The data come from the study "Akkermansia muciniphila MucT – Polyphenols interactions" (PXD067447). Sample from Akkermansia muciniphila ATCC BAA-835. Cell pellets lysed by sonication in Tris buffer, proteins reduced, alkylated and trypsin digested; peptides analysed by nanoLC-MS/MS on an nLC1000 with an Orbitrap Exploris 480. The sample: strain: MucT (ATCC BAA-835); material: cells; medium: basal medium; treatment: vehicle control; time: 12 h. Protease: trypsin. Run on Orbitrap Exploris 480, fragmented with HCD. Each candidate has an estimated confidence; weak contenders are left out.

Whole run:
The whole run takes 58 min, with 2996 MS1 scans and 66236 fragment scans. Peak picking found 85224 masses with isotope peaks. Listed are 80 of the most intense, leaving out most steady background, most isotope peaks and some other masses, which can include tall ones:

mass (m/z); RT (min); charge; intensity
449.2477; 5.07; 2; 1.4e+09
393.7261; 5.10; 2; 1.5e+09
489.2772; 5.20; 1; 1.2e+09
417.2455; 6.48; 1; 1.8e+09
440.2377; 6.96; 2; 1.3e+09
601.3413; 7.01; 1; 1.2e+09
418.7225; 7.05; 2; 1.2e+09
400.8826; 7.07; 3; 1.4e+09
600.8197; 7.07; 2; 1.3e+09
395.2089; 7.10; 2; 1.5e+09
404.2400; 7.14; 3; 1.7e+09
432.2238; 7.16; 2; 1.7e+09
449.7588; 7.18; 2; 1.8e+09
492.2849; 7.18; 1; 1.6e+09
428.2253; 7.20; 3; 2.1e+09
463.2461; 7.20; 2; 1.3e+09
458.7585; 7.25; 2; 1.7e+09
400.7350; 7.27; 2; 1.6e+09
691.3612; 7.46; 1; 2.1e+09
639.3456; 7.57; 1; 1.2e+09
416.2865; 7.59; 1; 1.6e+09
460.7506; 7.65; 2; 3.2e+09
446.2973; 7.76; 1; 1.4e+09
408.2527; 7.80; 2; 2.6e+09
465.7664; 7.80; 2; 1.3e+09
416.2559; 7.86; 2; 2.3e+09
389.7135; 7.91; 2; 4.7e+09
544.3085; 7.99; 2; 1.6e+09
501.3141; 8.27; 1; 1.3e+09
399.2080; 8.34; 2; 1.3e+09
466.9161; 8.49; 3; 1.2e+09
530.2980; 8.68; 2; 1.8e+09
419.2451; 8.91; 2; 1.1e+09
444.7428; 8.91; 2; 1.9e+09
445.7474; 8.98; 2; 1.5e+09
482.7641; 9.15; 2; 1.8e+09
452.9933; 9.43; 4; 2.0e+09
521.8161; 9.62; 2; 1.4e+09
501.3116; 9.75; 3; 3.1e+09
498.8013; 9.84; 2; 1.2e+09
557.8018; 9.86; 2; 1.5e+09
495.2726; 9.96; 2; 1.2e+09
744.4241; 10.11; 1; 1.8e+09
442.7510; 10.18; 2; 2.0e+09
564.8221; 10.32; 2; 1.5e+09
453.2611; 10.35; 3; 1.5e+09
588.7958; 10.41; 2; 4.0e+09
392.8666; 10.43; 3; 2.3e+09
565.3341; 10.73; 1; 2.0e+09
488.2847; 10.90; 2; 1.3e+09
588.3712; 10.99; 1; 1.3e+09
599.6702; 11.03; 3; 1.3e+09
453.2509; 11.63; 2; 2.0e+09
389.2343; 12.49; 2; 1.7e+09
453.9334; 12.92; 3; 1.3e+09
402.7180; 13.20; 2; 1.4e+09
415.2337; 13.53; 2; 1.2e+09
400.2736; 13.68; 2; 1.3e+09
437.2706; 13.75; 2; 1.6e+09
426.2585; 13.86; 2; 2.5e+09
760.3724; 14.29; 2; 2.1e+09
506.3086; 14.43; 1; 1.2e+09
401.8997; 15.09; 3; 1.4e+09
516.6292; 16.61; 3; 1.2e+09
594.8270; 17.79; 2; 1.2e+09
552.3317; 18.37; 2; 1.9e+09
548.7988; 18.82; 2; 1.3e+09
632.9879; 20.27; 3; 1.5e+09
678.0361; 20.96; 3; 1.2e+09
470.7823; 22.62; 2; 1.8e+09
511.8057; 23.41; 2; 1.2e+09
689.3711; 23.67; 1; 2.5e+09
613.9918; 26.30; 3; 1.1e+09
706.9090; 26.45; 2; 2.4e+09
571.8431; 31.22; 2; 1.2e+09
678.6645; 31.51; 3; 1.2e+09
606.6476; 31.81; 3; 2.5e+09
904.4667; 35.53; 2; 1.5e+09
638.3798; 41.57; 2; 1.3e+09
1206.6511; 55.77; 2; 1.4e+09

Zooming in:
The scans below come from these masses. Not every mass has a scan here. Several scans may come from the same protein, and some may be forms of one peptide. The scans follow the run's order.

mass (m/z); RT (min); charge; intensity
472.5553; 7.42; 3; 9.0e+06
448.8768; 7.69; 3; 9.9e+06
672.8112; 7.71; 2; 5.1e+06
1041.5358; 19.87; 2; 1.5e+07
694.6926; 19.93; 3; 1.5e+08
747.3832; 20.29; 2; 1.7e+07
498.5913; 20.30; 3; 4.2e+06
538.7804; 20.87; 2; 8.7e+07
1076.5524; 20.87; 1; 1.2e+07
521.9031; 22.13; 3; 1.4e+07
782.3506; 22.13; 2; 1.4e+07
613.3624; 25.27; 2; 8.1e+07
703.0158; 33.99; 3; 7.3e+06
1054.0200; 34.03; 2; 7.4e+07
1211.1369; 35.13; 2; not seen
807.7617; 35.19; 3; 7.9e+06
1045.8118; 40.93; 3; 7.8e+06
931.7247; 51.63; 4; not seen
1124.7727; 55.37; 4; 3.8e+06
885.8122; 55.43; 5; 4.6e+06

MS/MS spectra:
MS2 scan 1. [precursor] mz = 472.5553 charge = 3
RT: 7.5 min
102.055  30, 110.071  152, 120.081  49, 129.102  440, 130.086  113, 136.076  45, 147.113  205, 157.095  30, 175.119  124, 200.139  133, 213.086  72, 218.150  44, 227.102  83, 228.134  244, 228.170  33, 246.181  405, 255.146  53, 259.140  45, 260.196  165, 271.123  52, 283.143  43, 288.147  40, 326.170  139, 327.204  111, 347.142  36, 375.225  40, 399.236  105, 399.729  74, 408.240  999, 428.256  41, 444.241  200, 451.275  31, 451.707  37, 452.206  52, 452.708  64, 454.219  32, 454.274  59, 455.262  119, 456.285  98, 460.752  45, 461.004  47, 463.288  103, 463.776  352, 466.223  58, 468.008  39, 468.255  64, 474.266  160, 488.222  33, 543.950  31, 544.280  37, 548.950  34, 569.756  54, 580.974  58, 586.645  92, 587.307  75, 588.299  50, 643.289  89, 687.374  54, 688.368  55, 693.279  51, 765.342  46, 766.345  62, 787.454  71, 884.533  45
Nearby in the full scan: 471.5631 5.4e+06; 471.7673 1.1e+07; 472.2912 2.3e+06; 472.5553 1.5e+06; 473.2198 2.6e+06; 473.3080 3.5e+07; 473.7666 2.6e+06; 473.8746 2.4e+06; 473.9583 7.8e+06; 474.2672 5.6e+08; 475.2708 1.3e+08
Suggested sequence: none found

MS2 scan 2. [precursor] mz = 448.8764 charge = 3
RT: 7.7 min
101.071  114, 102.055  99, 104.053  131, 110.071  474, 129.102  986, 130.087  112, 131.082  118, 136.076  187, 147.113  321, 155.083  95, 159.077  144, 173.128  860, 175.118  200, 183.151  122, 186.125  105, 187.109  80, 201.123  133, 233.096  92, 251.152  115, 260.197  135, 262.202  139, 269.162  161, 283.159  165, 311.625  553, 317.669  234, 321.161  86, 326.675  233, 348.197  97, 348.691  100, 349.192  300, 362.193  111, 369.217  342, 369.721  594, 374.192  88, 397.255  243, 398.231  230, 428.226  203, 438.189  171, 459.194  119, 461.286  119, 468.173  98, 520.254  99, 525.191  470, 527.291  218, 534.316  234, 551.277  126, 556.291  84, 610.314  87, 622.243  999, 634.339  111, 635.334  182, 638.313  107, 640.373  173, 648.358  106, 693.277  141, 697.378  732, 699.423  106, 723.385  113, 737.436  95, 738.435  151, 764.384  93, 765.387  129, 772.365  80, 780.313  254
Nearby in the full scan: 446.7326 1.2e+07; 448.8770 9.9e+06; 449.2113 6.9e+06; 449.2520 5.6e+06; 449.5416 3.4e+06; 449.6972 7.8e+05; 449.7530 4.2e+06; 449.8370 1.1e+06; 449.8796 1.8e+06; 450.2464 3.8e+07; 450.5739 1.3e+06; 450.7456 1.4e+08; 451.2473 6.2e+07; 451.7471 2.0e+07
Suggested sequence: GKEIHSAPGCSCR
ID confidence: confident, 99%
Protein: mannose-1-phosphate guanylyltransferase (Amuc_1192, B2URD2)
Fragment ions:
ion	m/z
y6	622.243
y6 2+	311.625
imm H	110.071
y5	525.191
y8	780.313
b6-H2O 2+	317.669
b6 2+	326.675
y1	175.118
b5 2+	283.159
y7	693.277
y9 2+	459.194
b7	723.385
b7 2+	362.193
b2	186.125
imm E	102.055
y4	468.173

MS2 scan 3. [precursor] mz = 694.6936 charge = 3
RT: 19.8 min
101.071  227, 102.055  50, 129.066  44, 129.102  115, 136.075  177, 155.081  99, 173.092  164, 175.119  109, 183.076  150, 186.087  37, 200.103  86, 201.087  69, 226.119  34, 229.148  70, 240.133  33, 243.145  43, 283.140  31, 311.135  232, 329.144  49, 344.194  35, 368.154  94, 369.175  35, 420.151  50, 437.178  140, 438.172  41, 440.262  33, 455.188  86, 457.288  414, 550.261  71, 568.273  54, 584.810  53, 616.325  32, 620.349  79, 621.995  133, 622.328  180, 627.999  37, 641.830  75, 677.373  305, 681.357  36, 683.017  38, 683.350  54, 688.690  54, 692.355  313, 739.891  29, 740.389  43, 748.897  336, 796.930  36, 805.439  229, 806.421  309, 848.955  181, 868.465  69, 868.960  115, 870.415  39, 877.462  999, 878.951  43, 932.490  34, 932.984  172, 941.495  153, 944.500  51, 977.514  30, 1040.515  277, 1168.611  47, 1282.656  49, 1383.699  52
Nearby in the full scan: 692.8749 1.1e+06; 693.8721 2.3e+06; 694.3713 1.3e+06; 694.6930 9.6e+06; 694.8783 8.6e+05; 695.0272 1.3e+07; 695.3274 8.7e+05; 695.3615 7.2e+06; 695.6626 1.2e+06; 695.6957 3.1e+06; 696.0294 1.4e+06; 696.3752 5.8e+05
Suggested sequence: EAQGSLLTNKYAEGYPGKR
ID confidence: confident, 99%
Protein: Serine hydroxymethyltransferase (glyA, B2UM06)
Fragment ions:
ion	m/z
y4	457.288
y13 2+	748.897
y12 2+	692.355
y7	806.421
y6	677.373
y9	1040.515
b3-H2O	311.135
y14 2+	805.439
imm Q	101.071
y15 2+	848.955
imm Y	136.075
y17-NH3 2+	932.984
a2	173.092
y17 2+	941.495
b2-H2O	183.076
y16-NH3 2+	868.960
y1	175.119
int(PG)	155.081
b4-H2O	368.154
b5-H2O	455.188
int(AQ)	200.103
y5	620.349
y11 2+	641.830
y4 2+	229.148
b2	201.087
y16-H2O 2+	868.465
y12-H2O 2+	683.350
b6-H2O	568.273
precursor-H2O 3+	688.690
y10 2+	584.810
y12	1383.699
a1	102.055
y11	1282.656
b3	329.144
y10	1168.611
y13-NH3 2+	740.389
int(NK)	243.145
int(QG)	186.087
y17 3+	627.999
y14-NH3 2+	796.930
b7-H2O	681.357
int(TNK)	344.194
y17-H2O 2+	932.490
y4-NH3	440.262
y13-H2O 2+	739.891

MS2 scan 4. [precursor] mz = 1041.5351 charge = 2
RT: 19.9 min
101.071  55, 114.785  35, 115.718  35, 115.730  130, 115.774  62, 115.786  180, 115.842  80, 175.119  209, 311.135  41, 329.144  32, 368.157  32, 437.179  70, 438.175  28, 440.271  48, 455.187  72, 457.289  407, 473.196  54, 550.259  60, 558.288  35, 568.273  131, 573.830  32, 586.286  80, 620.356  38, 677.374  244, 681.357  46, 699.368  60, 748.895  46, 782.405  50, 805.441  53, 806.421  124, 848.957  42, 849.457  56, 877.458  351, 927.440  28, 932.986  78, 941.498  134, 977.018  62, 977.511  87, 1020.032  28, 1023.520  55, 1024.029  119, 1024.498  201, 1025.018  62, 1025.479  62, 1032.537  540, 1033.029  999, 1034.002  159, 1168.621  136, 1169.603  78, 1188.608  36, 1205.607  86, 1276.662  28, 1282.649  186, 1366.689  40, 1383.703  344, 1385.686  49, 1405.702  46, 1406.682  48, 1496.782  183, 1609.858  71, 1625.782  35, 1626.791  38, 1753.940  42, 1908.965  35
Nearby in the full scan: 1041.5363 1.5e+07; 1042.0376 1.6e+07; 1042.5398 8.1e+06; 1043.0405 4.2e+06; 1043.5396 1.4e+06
Same neutral mass as scan 3, in a different charge state and at about the same time. Recurring here: that scan's y7, y10, y11, y12, y13 2+, y14 2+, y15 2+ and y17 2+.
Suggested sequence: EAQGSLLTNKYAEGYPGKR
ID confidence: confident, 99%
Protein: Serine hydroxymethyltransferase (glyA, B2UM06)
Fragment ions:
ion	m/z
precursor-NH3 2+	1033.029
precursor-H2O 2+	1032.537
y4	457.289
y8	877.458
y12	1383.703
y6	677.374
y1	175.119
y11	1282.649
y13	1496.782
y10	1168.621
y17 2+	941.498
b6-H2O	568.273
y7	806.421
y18 2+ isotope	977.511
b11	1205.607
b6	586.286
y17-NH3 2+	932.986
b5-H2O	455.187
y14	1609.858
y18 2+	977.018
b7	699.368
y15 2+ isotope	849.457
imm Q	101.071
b5	473.196
y14 2+	805.441
b8-H2O	782.405
b13	1405.702
y13 2+	748.895
b7-H2O	681.357
y16	1753.940
y15 2+	848.957
b3-H2O	311.135
y12-NH3	1366.689
b15 isotope	1626.791
y5	620.356
b11-NH3	1188.608
a6	558.288
b15	1625.782
b3	329.144
b4-H2O	368.157
b12	1276.662

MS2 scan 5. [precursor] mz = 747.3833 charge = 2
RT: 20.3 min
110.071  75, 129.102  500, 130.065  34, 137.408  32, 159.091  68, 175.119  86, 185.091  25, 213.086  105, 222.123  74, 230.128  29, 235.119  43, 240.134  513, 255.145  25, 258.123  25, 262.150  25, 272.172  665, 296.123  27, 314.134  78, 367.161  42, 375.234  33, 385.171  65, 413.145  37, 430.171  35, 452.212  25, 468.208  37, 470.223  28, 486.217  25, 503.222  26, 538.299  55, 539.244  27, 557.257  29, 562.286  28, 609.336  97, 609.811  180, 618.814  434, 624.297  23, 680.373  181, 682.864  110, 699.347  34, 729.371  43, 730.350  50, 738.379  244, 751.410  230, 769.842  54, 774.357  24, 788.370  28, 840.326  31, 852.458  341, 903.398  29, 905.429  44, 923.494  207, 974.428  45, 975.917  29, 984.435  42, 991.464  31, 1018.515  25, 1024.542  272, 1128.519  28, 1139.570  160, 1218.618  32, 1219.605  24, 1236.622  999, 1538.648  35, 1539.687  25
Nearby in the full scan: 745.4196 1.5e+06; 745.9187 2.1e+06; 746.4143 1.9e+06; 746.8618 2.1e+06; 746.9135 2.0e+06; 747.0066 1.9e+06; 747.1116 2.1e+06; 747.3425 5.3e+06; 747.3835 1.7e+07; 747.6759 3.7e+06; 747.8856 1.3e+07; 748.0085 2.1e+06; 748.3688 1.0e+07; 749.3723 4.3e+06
Suggested sequence: EKPDTATAAAYLSR
ID confidence: confident, 99%
Protein: mannose-1-phosphate guanylyltransferase (Amuc_1192, B2URD2)
Fragment ions:
ion	m/z
y12	1236.622
b2-H2O	240.134
y12 2+	618.814
y8	852.458
y10	1024.542
precursor-H2O 2+	738.379
y7	751.410
y9	923.494
y6	680.373
y12-H2O 2+	609.811
y11	1139.570
y13 2+	682.864
int(PD)	213.086
y5	609.336
y1	175.119
int(PDT)	314.134
int(PDTA)	385.171
y4	538.299
y3	375.234
y12-H2O	1218.618
int(PDTATA)	557.257
b4	470.223
int(PDT-H2O)	296.123
y2	262.150
int(PDTAT)	486.217
b4-H2O	452.212
int(PD-CO)	185.091
y12-NH3	1219.605
b6-H2O	624.297
Likely also present: WAGDPHVEVHHADGASWDPR, charge 3, m/z 747.01; its peaks: b2 258.123, y2 272.172, b4 430.171, y7 788.370, y8 903.398, y9 974.428, b9 991.464, b10 1128.519

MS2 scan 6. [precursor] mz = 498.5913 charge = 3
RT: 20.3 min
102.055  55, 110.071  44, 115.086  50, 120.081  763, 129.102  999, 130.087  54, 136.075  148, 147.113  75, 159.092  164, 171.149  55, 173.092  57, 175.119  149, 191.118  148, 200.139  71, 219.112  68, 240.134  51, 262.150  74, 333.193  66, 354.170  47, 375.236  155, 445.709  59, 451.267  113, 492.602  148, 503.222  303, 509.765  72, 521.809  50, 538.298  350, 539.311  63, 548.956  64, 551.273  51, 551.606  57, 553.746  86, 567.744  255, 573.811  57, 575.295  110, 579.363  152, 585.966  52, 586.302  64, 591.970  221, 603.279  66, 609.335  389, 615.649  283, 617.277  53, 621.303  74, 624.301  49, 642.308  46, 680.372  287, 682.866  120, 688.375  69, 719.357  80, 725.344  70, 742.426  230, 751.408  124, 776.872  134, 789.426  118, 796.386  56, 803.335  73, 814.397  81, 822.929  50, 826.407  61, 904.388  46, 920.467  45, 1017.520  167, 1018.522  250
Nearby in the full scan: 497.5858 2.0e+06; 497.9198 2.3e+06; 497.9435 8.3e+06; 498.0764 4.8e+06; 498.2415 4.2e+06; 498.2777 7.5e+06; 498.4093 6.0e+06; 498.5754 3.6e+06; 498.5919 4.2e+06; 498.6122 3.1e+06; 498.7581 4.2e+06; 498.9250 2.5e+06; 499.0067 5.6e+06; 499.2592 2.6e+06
The same neutral mass as scan 5, in a different charge state and at about the same time. Shared peaks include that scan's y1, y2, y3, y4, y5, y6, y7 and y13 2+.
Suggested sequence: EKPDTATAAAYLSR
ID confidence: confident, 99%
Protein: mannose-1-phosphate guanylyltransferase (Amuc_1192, B2URD2)
Fragment ions:
ion	m/z
y5	609.335
y4	538.298
y6	680.372
y3	375.236
y1	175.119
imm Y	136.075
y7	751.408
y13 2+	682.866
b8	814.397
y2	262.150
b7-H2O	725.344
b8-H2O	796.386
a1	102.055
b2-H2O	240.134
b6-H2O	624.301
b6	642.308
Likely also present: KFAKPMTLNQWK, charge 3, m/z 497.94; its peaks: y1 147.113, y2 333.193, y4 575.295, y5 688.375, y6 789.426, y7 920.467, y8 1017.520

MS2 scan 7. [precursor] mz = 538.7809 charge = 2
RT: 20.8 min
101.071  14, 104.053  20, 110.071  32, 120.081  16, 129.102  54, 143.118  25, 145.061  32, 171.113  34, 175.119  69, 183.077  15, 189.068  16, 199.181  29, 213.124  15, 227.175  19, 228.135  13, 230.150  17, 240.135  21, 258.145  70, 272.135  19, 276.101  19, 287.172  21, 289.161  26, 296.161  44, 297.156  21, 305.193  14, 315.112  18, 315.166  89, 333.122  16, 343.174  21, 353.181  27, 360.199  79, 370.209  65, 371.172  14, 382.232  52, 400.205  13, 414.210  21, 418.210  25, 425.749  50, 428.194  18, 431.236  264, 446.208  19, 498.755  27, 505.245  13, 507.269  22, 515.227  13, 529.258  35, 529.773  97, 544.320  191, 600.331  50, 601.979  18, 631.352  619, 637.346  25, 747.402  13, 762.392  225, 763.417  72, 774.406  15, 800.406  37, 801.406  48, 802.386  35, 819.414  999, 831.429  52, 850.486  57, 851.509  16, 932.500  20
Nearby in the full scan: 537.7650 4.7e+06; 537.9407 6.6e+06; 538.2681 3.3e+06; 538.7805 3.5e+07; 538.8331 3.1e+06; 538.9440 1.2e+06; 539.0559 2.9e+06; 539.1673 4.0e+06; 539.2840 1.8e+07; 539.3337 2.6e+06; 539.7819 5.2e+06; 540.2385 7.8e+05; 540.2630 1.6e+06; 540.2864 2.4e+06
Suggested sequence: SGIGMSIAANR
ID confidence: confident, 99%
Protein: Serine hydroxymethyltransferase (glyA, B2UM06)
Fragment ions:
ion	m/z
y8	819.414
y6	631.352
y4	431.236
y7	762.392
y5	544.320
precursor-H2O 2+	529.773
b4	315.166
y3	360.199
b3	258.145
y1	175.119
int(IAAN)	370.209
y8-H2O	801.406
y8-NH3	802.386
int(GI)	171.113
b2	145.061
y2	289.161
a5	418.210
int(GI-CO)	143.118
b4-H2O	297.156
y3-NH3	343.174
b3-H2O	240.135
y4-NH3	414.210
a4	287.172
y9	932.500
imm M	104.053
int(GMS)	276.101
y2-NH3	272.135
b5	446.208
b5-H2O	428.194
a3	230.150
int(GM)	189.068
int(GIG)	228.135
b6-H2O	515.227

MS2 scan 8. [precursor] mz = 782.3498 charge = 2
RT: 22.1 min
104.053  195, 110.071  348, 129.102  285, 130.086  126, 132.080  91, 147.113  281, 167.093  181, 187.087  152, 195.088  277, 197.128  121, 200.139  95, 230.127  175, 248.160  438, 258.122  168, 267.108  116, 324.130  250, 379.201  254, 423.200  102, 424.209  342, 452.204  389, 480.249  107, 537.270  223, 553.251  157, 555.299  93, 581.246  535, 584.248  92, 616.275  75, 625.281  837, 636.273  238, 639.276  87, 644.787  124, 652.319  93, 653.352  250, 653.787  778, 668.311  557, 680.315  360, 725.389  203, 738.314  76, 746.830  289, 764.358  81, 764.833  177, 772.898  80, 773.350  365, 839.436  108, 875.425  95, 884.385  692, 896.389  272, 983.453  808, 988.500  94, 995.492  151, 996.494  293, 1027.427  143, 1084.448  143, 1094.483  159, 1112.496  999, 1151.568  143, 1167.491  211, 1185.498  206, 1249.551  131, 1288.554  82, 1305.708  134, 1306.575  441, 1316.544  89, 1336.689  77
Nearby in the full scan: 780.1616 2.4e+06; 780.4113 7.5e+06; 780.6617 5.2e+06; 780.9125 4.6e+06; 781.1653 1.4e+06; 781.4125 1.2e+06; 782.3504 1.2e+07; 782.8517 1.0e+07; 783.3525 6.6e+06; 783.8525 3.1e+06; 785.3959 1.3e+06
Suggested sequence: AWGHEVTDMGTMTK
ID confidence: confident, 99%
Protein: Serine hydroxymethyltransferase (glyA, B2UM06)
Fragment ions:
ion	m/z
y10	1112.496
y11 2+	625.281
y9	983.453
y12 2+	653.787
y8	884.385
y6	668.311
b5	581.246
y12	1306.575
y2	248.160
b4	452.204
precursor-H2O 2+	773.350
b6	680.315
imm H	110.071
a4	424.209
y13 2+	746.830
y1-H2O	129.102
y1	147.113
int(GH)	195.088
b8	896.389
y3	379.201
int(GHE)	324.130
y5	537.270
b11-H2O	1167.491
b11	1185.498
imm M	104.053
int(GH-CO)	167.093
a2	230.127
b2	258.122
y10-H2O	1094.483
a5	553.251
b9	1027.427
b10	1084.448
y11	1249.551
y1-NH3	130.086
y12-H2O 2+	644.787
int(HE)	267.108
y4	480.249
int(GHEV)	423.200
a6	652.319
b11-H2O 2+	584.248
b12	1316.544
y12-H2O	1288.554
y13-NH3 2+	738.314
y11-H2O 2+	616.275

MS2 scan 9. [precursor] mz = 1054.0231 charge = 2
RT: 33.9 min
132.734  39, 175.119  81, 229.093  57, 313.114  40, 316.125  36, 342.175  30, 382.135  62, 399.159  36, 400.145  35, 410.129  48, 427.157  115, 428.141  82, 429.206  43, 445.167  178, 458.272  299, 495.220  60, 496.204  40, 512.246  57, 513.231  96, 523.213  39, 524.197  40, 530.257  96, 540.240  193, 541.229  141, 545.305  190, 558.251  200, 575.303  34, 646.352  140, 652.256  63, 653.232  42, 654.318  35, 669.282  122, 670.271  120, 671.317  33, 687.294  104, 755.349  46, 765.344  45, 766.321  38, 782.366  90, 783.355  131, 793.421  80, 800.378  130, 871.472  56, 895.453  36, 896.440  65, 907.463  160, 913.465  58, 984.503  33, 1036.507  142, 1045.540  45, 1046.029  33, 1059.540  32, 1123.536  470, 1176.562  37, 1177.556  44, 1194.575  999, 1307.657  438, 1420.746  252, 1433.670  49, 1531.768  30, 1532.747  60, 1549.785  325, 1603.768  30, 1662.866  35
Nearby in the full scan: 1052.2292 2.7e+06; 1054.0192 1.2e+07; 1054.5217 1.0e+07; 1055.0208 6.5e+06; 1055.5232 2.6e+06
Suggested sequence: ESNNIELIASENFTSPSVR
ID confidence: confident, 99%
Protein: Serine hydroxymethyltransferase (glyA, B2UM06)
Fragment ions:
ion	m/z
y11	1194.575
y10	1123.536
y12	1307.657
y14	1549.785
y4	458.272
y13	1420.746
b5	558.251
b5-H2O	540.240
y5	545.305
b4	445.167
y8	907.463
y9	1036.507
b5-NH3	541.229
y6	646.352
b7-NH3	783.355
b7	800.378
b6-H2O	669.282
b6-NH3	670.271
b4-H2O	427.157
b6	687.294
a5	530.257
b7-H2O	782.366
b4-NH3	428.141
y1	175.119
y7	793.421
b8-NH3	896.440
y14-NH3	1532.747
b8	913.465
int(NN)	229.093
y11-NH3	1177.556
int(SNNI)	429.206
b3-H2O	313.114
y11-H2O	1176.562
int(SNN)	316.125
b8-H2O	895.453
y15	1662.866
b9	984.503
y14-H2O	1531.768
int(NNI)	342.175

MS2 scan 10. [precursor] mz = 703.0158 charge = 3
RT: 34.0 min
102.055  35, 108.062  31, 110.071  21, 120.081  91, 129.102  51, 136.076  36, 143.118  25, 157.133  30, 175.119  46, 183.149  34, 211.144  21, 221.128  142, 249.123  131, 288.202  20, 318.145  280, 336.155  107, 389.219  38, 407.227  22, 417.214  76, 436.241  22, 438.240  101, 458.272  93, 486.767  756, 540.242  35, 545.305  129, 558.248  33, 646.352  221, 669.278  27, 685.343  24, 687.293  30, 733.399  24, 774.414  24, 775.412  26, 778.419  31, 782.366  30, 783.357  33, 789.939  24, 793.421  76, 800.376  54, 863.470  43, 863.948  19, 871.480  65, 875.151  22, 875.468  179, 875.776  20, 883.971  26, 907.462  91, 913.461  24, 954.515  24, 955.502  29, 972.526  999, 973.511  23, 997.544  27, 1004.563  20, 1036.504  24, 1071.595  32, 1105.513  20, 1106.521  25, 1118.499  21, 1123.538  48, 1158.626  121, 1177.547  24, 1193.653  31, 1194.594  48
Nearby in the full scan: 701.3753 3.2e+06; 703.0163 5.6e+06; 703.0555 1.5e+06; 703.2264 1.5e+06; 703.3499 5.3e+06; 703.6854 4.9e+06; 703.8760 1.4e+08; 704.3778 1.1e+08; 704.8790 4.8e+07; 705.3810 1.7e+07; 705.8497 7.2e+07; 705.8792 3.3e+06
Same neutral mass as scan 9, in a different charge state and at about the same time. The peaks in common include scan 9's y1, y4, y5, y6, y7, y8, y9 and y10.
Suggested sequence: ESNNIELIASENFTSPSVR
ID confidence: confident, 99%
Protein: Serine hydroxymethyltransferase (glyA, B2UM06)
Fragment ions:
ion	m/z
y6	646.352
y4-NH3 2+	221.128
y5	545.305
y4	458.272
y8	907.462
imm F	120.081
y7	793.421
b7	800.376
y10	1123.538
y1	175.119
b5-H2O	540.242
a1	102.055
b7-NH3	783.357
b5	558.248
b7-H2O	782.366
b6	687.293
b6-H2O	669.278
y7-H2O	775.412
y10-NH3	1106.521
y9	1036.504
b8	913.461
y11-NH3	1177.547
Likely also present: TFSVPPGFQSALR, charge 2, m/z 703.88; its peaks: b2 249.123, y2 288.202, b3 336.155, y7 778.419, y8 875.468, y9 972.526, y10 1071.595, y11 1158.626

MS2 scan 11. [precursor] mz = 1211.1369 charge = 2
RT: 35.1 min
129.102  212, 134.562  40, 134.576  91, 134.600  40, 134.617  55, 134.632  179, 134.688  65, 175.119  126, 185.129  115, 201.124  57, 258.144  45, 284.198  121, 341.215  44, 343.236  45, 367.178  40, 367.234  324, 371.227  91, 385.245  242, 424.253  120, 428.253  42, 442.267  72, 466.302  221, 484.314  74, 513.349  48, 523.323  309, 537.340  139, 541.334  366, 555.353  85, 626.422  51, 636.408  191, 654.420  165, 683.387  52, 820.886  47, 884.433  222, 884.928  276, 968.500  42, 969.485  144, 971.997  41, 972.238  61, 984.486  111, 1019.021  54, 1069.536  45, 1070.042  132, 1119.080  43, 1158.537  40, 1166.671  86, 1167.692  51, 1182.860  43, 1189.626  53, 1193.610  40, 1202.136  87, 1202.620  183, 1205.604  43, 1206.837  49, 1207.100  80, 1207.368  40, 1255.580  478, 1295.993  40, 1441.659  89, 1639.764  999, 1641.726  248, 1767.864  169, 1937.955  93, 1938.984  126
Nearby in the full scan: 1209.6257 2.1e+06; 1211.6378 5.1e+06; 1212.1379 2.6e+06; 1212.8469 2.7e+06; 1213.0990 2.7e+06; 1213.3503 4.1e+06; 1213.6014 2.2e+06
Suggested sequence: ALVTVGIKPTWPC[+71.0371]PSYGYIER
ID confidence: probable, 90%
Protein: mannose-1-phosphate guanylyltransferase (Amuc_1192, B2URD2)
Fragment ions:
ion	m/z
y13	1639.764
y10	1255.580
b6	541.334
b4-H2O	367.234
b6-H2O	523.323
y14 2+ isotope	884.928
b4	385.245
y14 2+	884.433
b5-H2O	466.302
b7-H2O	636.408
precursor-NH3 2+	1202.620
y14	1767.864
b7	654.420
y16 2+	969.485
y1	175.119
b3	284.198
b2	185.129
y8	984.486
y16	1937.955
int(TVGI)	371.227
y11	1441.659
precursor-H2O 2+	1202.136
b5	484.314
int(VT)	201.124
y17 2+	1019.021
a7	626.422
int(TVG)	258.144
y18 2+	1069.536
y19 2+	1119.080
y9	1158.537

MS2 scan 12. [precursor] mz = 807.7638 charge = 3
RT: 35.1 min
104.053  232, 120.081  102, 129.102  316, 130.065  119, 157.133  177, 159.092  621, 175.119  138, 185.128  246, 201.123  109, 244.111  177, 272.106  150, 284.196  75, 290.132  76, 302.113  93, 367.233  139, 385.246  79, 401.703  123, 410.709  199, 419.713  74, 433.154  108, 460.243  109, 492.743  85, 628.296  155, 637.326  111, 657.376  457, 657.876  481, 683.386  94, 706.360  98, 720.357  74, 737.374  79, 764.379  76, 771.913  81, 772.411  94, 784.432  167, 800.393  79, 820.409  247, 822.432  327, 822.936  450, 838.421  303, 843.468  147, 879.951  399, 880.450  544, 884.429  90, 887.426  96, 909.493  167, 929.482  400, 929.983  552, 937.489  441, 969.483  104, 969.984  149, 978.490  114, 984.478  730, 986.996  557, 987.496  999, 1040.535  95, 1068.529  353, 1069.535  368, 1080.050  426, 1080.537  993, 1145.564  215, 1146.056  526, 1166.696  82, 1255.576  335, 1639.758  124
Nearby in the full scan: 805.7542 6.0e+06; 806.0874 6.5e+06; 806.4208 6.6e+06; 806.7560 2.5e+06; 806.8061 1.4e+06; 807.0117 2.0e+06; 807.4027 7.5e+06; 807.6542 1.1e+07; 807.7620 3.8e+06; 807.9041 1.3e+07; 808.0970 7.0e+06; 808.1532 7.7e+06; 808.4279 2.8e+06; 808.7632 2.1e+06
The same neutral mass as scan 11, in a different charge state and at about the same time. Recurring here: that scan's b4, y1, y8, y10, y13, y14 2+, y16 2+ and y18 2+.
Suggested sequence: ALVTVGIKPTWPC[+71.0371]PSYGYIER
ID confidence: likely, 75%
Could also be: something else - unlikely, 25%
Protein: mannose-1-phosphate guanylyltransferase (Amuc_1192, B2URD2), if the peptide is right
Fragment ions:
ion	m/z
y8	984.478
imm W	159.092
y18 2+	1069.535
y10	1255.576
b2	185.128
a2	157.133
y10 2+	628.296
y16 2+ isotope	969.984
b4-H2O	367.233
y1	175.119
y13	1639.758
y5	637.326
y16 2+	969.483
y7	887.426
y14 2+	884.429
y8 2+	492.743
b11	1166.696
b4	385.246
y6	800.393
b3	284.196

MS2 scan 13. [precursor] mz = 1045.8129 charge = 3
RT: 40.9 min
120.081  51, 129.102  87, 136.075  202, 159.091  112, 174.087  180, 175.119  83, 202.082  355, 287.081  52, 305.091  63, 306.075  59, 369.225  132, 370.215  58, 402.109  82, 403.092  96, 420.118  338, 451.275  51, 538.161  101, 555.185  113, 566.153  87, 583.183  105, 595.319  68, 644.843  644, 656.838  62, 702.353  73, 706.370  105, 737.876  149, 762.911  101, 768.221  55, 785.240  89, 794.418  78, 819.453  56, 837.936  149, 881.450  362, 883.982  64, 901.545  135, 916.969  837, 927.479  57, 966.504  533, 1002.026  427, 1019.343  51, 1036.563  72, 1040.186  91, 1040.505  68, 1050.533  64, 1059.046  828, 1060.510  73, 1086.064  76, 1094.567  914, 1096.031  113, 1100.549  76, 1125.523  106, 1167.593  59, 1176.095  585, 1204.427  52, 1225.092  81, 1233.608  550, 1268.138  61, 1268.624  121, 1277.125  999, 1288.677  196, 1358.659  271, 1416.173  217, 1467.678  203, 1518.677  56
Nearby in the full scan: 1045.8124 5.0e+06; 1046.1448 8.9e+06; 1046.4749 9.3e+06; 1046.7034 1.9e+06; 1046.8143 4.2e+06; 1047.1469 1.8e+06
Suggested sequence: NSCDYSDYANAVASSIADGTNDRGILIC[+71.0371]R
ID confidence: likely, 65%
Could also be: something else - unlikely, 35%
Protein: Serine hydroxymethyltransferase (glyA, B2UM06), if the peptide is right
Fragment ions:
ion	m/z
y24 2+	1277.125
y21 2+	1094.567
y17 2+	916.969
y20 2+	1059.046
y11 2+	644.843
y22 2+	1176.095
y23 2+	1233.608
y18 2+	966.504
y19 2+	1002.026
y16 2+	881.450
b2	202.082
b4	420.118
y25 2+	1358.659
y26 2+	1416.173
y27 2+	1467.678
imm Y	136.075
y11	1288.677
a2	174.087
y13 2+	737.876
y15 2+	837.936
y7	901.545
y24-NH3 2+	1268.624
a5	555.185
b5	583.183
b4-NH3	403.092
b7	785.240
b5-NH3	566.153
y1	175.119
b4-H2O	402.109
y23-NH3 2+	1225.092
y14 2+	794.418
y21-NH3 2+	1086.064
y12 2+	702.353
y20-NH3 2+	1050.533
b3	305.091
y22-NH3 2+	1167.593
int(SCD)	306.075
b7-NH3	768.221
b3-H2O	287.081
b11	1204.427
y7 2+	451.275
b9	1019.343

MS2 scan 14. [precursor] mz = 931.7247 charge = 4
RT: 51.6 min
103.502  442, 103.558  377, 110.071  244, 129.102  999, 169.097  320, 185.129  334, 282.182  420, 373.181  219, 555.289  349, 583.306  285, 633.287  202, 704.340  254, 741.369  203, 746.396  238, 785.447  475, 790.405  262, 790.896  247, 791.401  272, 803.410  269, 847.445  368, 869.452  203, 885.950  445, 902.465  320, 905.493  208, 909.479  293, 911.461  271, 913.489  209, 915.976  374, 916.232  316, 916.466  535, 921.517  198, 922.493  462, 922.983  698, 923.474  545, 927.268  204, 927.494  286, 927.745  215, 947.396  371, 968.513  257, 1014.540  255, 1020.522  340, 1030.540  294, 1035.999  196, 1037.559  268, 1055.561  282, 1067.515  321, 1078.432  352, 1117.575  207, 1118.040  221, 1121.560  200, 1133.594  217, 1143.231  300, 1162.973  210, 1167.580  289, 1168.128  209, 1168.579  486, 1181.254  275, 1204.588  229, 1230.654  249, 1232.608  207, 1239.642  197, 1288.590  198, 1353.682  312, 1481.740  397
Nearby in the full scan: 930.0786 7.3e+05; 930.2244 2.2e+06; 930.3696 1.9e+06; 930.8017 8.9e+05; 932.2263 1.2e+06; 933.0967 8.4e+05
Suggested sequence: IAIGADHAGVDLKETVAELLKAWGHEVTDM[+15.9949]GTMTK
ID confidence: unlikely, 35%
Could also be: IAIGADHAGVDLKETVAELLKAWGHEVTDMGTM[+15.9949]TK - unlikely, 25%; something else - possible, 40%
The site of the modification is ambiguous.
Protein: Serine hydroxymethyltransferase (glyA, B2UM06), if the peptide is right
Fragment ions (first sequence):
ion	m/z
y1-H2O	129.102
b11	1020.522
b2	185.129
y19 2+	1067.515
y21 2+	1167.580
imm H	110.071
b15 2+	746.396
b12	1133.594
b10	905.493
y11 2+	633.287

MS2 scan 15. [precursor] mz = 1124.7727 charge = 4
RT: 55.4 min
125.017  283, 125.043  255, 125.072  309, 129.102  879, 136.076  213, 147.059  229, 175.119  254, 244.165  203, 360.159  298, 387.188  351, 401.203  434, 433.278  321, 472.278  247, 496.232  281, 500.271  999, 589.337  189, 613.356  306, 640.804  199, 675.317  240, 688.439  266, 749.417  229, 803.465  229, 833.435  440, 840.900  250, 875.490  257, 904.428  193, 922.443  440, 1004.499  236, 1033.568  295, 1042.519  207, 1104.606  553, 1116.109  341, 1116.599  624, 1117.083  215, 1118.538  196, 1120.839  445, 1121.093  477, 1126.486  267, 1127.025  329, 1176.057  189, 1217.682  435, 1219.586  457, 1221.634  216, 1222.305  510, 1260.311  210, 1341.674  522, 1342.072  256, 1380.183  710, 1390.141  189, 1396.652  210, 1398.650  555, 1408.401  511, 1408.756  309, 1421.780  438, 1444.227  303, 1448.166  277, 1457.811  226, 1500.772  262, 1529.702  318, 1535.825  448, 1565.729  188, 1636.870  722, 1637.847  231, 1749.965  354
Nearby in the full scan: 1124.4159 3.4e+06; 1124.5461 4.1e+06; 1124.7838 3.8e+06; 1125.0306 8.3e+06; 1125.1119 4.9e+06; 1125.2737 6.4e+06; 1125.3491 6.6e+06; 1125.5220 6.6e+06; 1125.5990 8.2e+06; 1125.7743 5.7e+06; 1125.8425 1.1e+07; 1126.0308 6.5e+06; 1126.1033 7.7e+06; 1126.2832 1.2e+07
Suggested sequence: QHNDSNLLC[+71.0371]LASAYVDNESVEDVLDAWLHADFEGGRHER
ID confidence: unlikely, 35%
Could also be: something else - likely, 65%
Protein: Serine hydroxymethyltransferase (glyA, B2UM06), if the peptide is right
Fragment ions:
ion	m/z
y24 2+	1398.650
y21 2+	1219.586
b8	922.443
y26 2+	1529.702
y25 2+	1448.166
y1	175.119
y14 2+	840.900
b12-H2O 2+	675.317
y17 2+	1004.499
imm Y	136.076
b11 2+	640.804
b8-H2O	904.428
y20 2+	1176.057
y24-NH3 2+	1390.141

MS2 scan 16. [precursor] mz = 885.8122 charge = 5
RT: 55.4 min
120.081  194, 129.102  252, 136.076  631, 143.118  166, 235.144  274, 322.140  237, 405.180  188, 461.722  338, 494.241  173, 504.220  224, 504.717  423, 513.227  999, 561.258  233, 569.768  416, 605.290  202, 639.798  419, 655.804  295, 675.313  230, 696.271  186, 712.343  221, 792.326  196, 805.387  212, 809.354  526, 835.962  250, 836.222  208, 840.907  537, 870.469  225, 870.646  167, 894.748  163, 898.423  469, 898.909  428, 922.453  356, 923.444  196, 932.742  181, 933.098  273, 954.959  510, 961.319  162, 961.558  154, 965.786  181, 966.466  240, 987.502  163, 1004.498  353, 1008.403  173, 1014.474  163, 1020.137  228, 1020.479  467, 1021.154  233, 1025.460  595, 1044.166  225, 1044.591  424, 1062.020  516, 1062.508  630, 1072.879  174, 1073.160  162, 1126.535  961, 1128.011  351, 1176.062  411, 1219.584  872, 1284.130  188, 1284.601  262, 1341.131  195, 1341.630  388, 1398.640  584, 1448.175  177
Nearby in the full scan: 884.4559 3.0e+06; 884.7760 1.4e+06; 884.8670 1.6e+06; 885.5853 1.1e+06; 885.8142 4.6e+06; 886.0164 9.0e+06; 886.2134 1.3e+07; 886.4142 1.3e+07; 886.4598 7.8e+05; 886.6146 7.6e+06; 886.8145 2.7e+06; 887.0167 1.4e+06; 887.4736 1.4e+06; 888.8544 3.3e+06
Suggested sequence: QHNDSNLLCLASAYVDNESVEDVLDAWLHADFEGGRHER
ID confidence: confident, 99%
Protein: Serine hydroxymethyltransferase (glyA, B2UM06)
Fragment ions:
ion	m/z
b9 2+	513.227
y19 2+	1126.535
y21 2+	1219.584
imm Y	136.076
b9	1025.460
y24 2+	1398.640
y14 2+	840.907
b7	809.354
y18 2+	1062.020
y16 2+	954.959
y15 2+	898.423
y26 3+ isotope	1020.479
b9-NH3 2+	504.717
b12-H2O 2+	639.798
b10 2+	569.768
y20 2+	1176.062
y23 2+ isotope	1341.630
b8	922.453
y17 2+	1004.498
b8 2+	461.722
y11 2+	655.804
int(SAY)	322.140
b10-NH3 2+	561.258
b13-H2O 2+	675.313
y26 3+	1020.137
b9-H2O 2+	504.220
y12 2+	712.343
y13 2+	805.387
b11 2+	605.290
b7-NH3	792.326
y23 2+	1341.131
imm F	120.081
b7 2+	405.180
b6	696.271
y25 3+	965.786
y25 2+	1448.175
y8 2+	494.241

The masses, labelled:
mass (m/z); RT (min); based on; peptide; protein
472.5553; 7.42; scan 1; unassigned; -
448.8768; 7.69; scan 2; GKEIHSAPGCSCR; mannose-1-phosphate guanylyltransferase (B2URD2)
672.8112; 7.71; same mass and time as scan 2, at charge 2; GKEIHSAPGCSCR; mannose-1-phosphate guanylyltransferase (B2URD2)
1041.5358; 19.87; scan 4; EAQGSLLTNKYAEGYPGKR; glyA
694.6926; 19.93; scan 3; EAQGSLLTNKYAEGYPGKR; glyA
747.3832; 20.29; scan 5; EKPDTATAAAYLSR; mannose-1-phosphate guanylyltransferase (B2URD2)
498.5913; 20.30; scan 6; EKPDTATAAAYLSR; mannose-1-phosphate guanylyltransferase (B2URD2)
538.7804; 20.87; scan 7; SGIGMSIAANR; glyA
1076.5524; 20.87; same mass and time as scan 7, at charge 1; SGIGMSIAANR; glyA
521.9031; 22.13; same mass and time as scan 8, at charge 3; AWGHEVTDMGTMTK; glyA
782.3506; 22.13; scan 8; AWGHEVTDMGTMTK; glyA
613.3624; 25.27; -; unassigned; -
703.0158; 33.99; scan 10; ESNNIELIASENFTSPSVR; glyA
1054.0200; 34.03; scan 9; ESNNIELIASENFTSPSVR; glyA
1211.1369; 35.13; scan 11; ALVTVGIKPTWPC[+71.0371]PSYGYIER; mannose-1-phosphate guanylyltransferase (B2URD2)
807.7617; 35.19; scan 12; ALVTVGIKPTWPC[+71.0371]PSYGYIER (uncertain); mannose-1-phosphate guanylyltransferase (B2URD2), if the peptide is right
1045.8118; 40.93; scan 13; NSCDYSDYANAVASSIADGTNDRGILIC[+71.0371]R (uncertain); glyA, if the peptide is right
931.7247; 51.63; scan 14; IAIGADHAGVDLKETVAELLKAWGHEVTDM[+15.9949]GTMTK (only a guess); glyA, if the peptide is right
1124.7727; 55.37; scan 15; QHNDSNLLC[+71.0371]LASAYVDNESVEDVLDAWLHADFEGGRHER (only a guess); glyA, if the peptide is right
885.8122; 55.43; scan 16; QHNDSNLLCLASAYVDNESVEDVLDAWLHADFEGGRHER; glyA

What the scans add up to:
- Scans 2, 5, 6 and 11: 3 peptides of mannose-1-phosphate guanylyltransferase (Amuc_1192, B2URD2). These scans cover residues 138-171 and 178-191 of its 352 residues. Scan 12 may belong here too.
- Scans 3, 4, 7, 8, 9, 10 and 16: 5 peptides of Serine hydroxymethyltransferase (glyA, B2UM06). These scans cover residues 32-45, 75-85, 105-143 and 171-208 of its 566 residues. Scans 13, 14 and 15 may belong here too.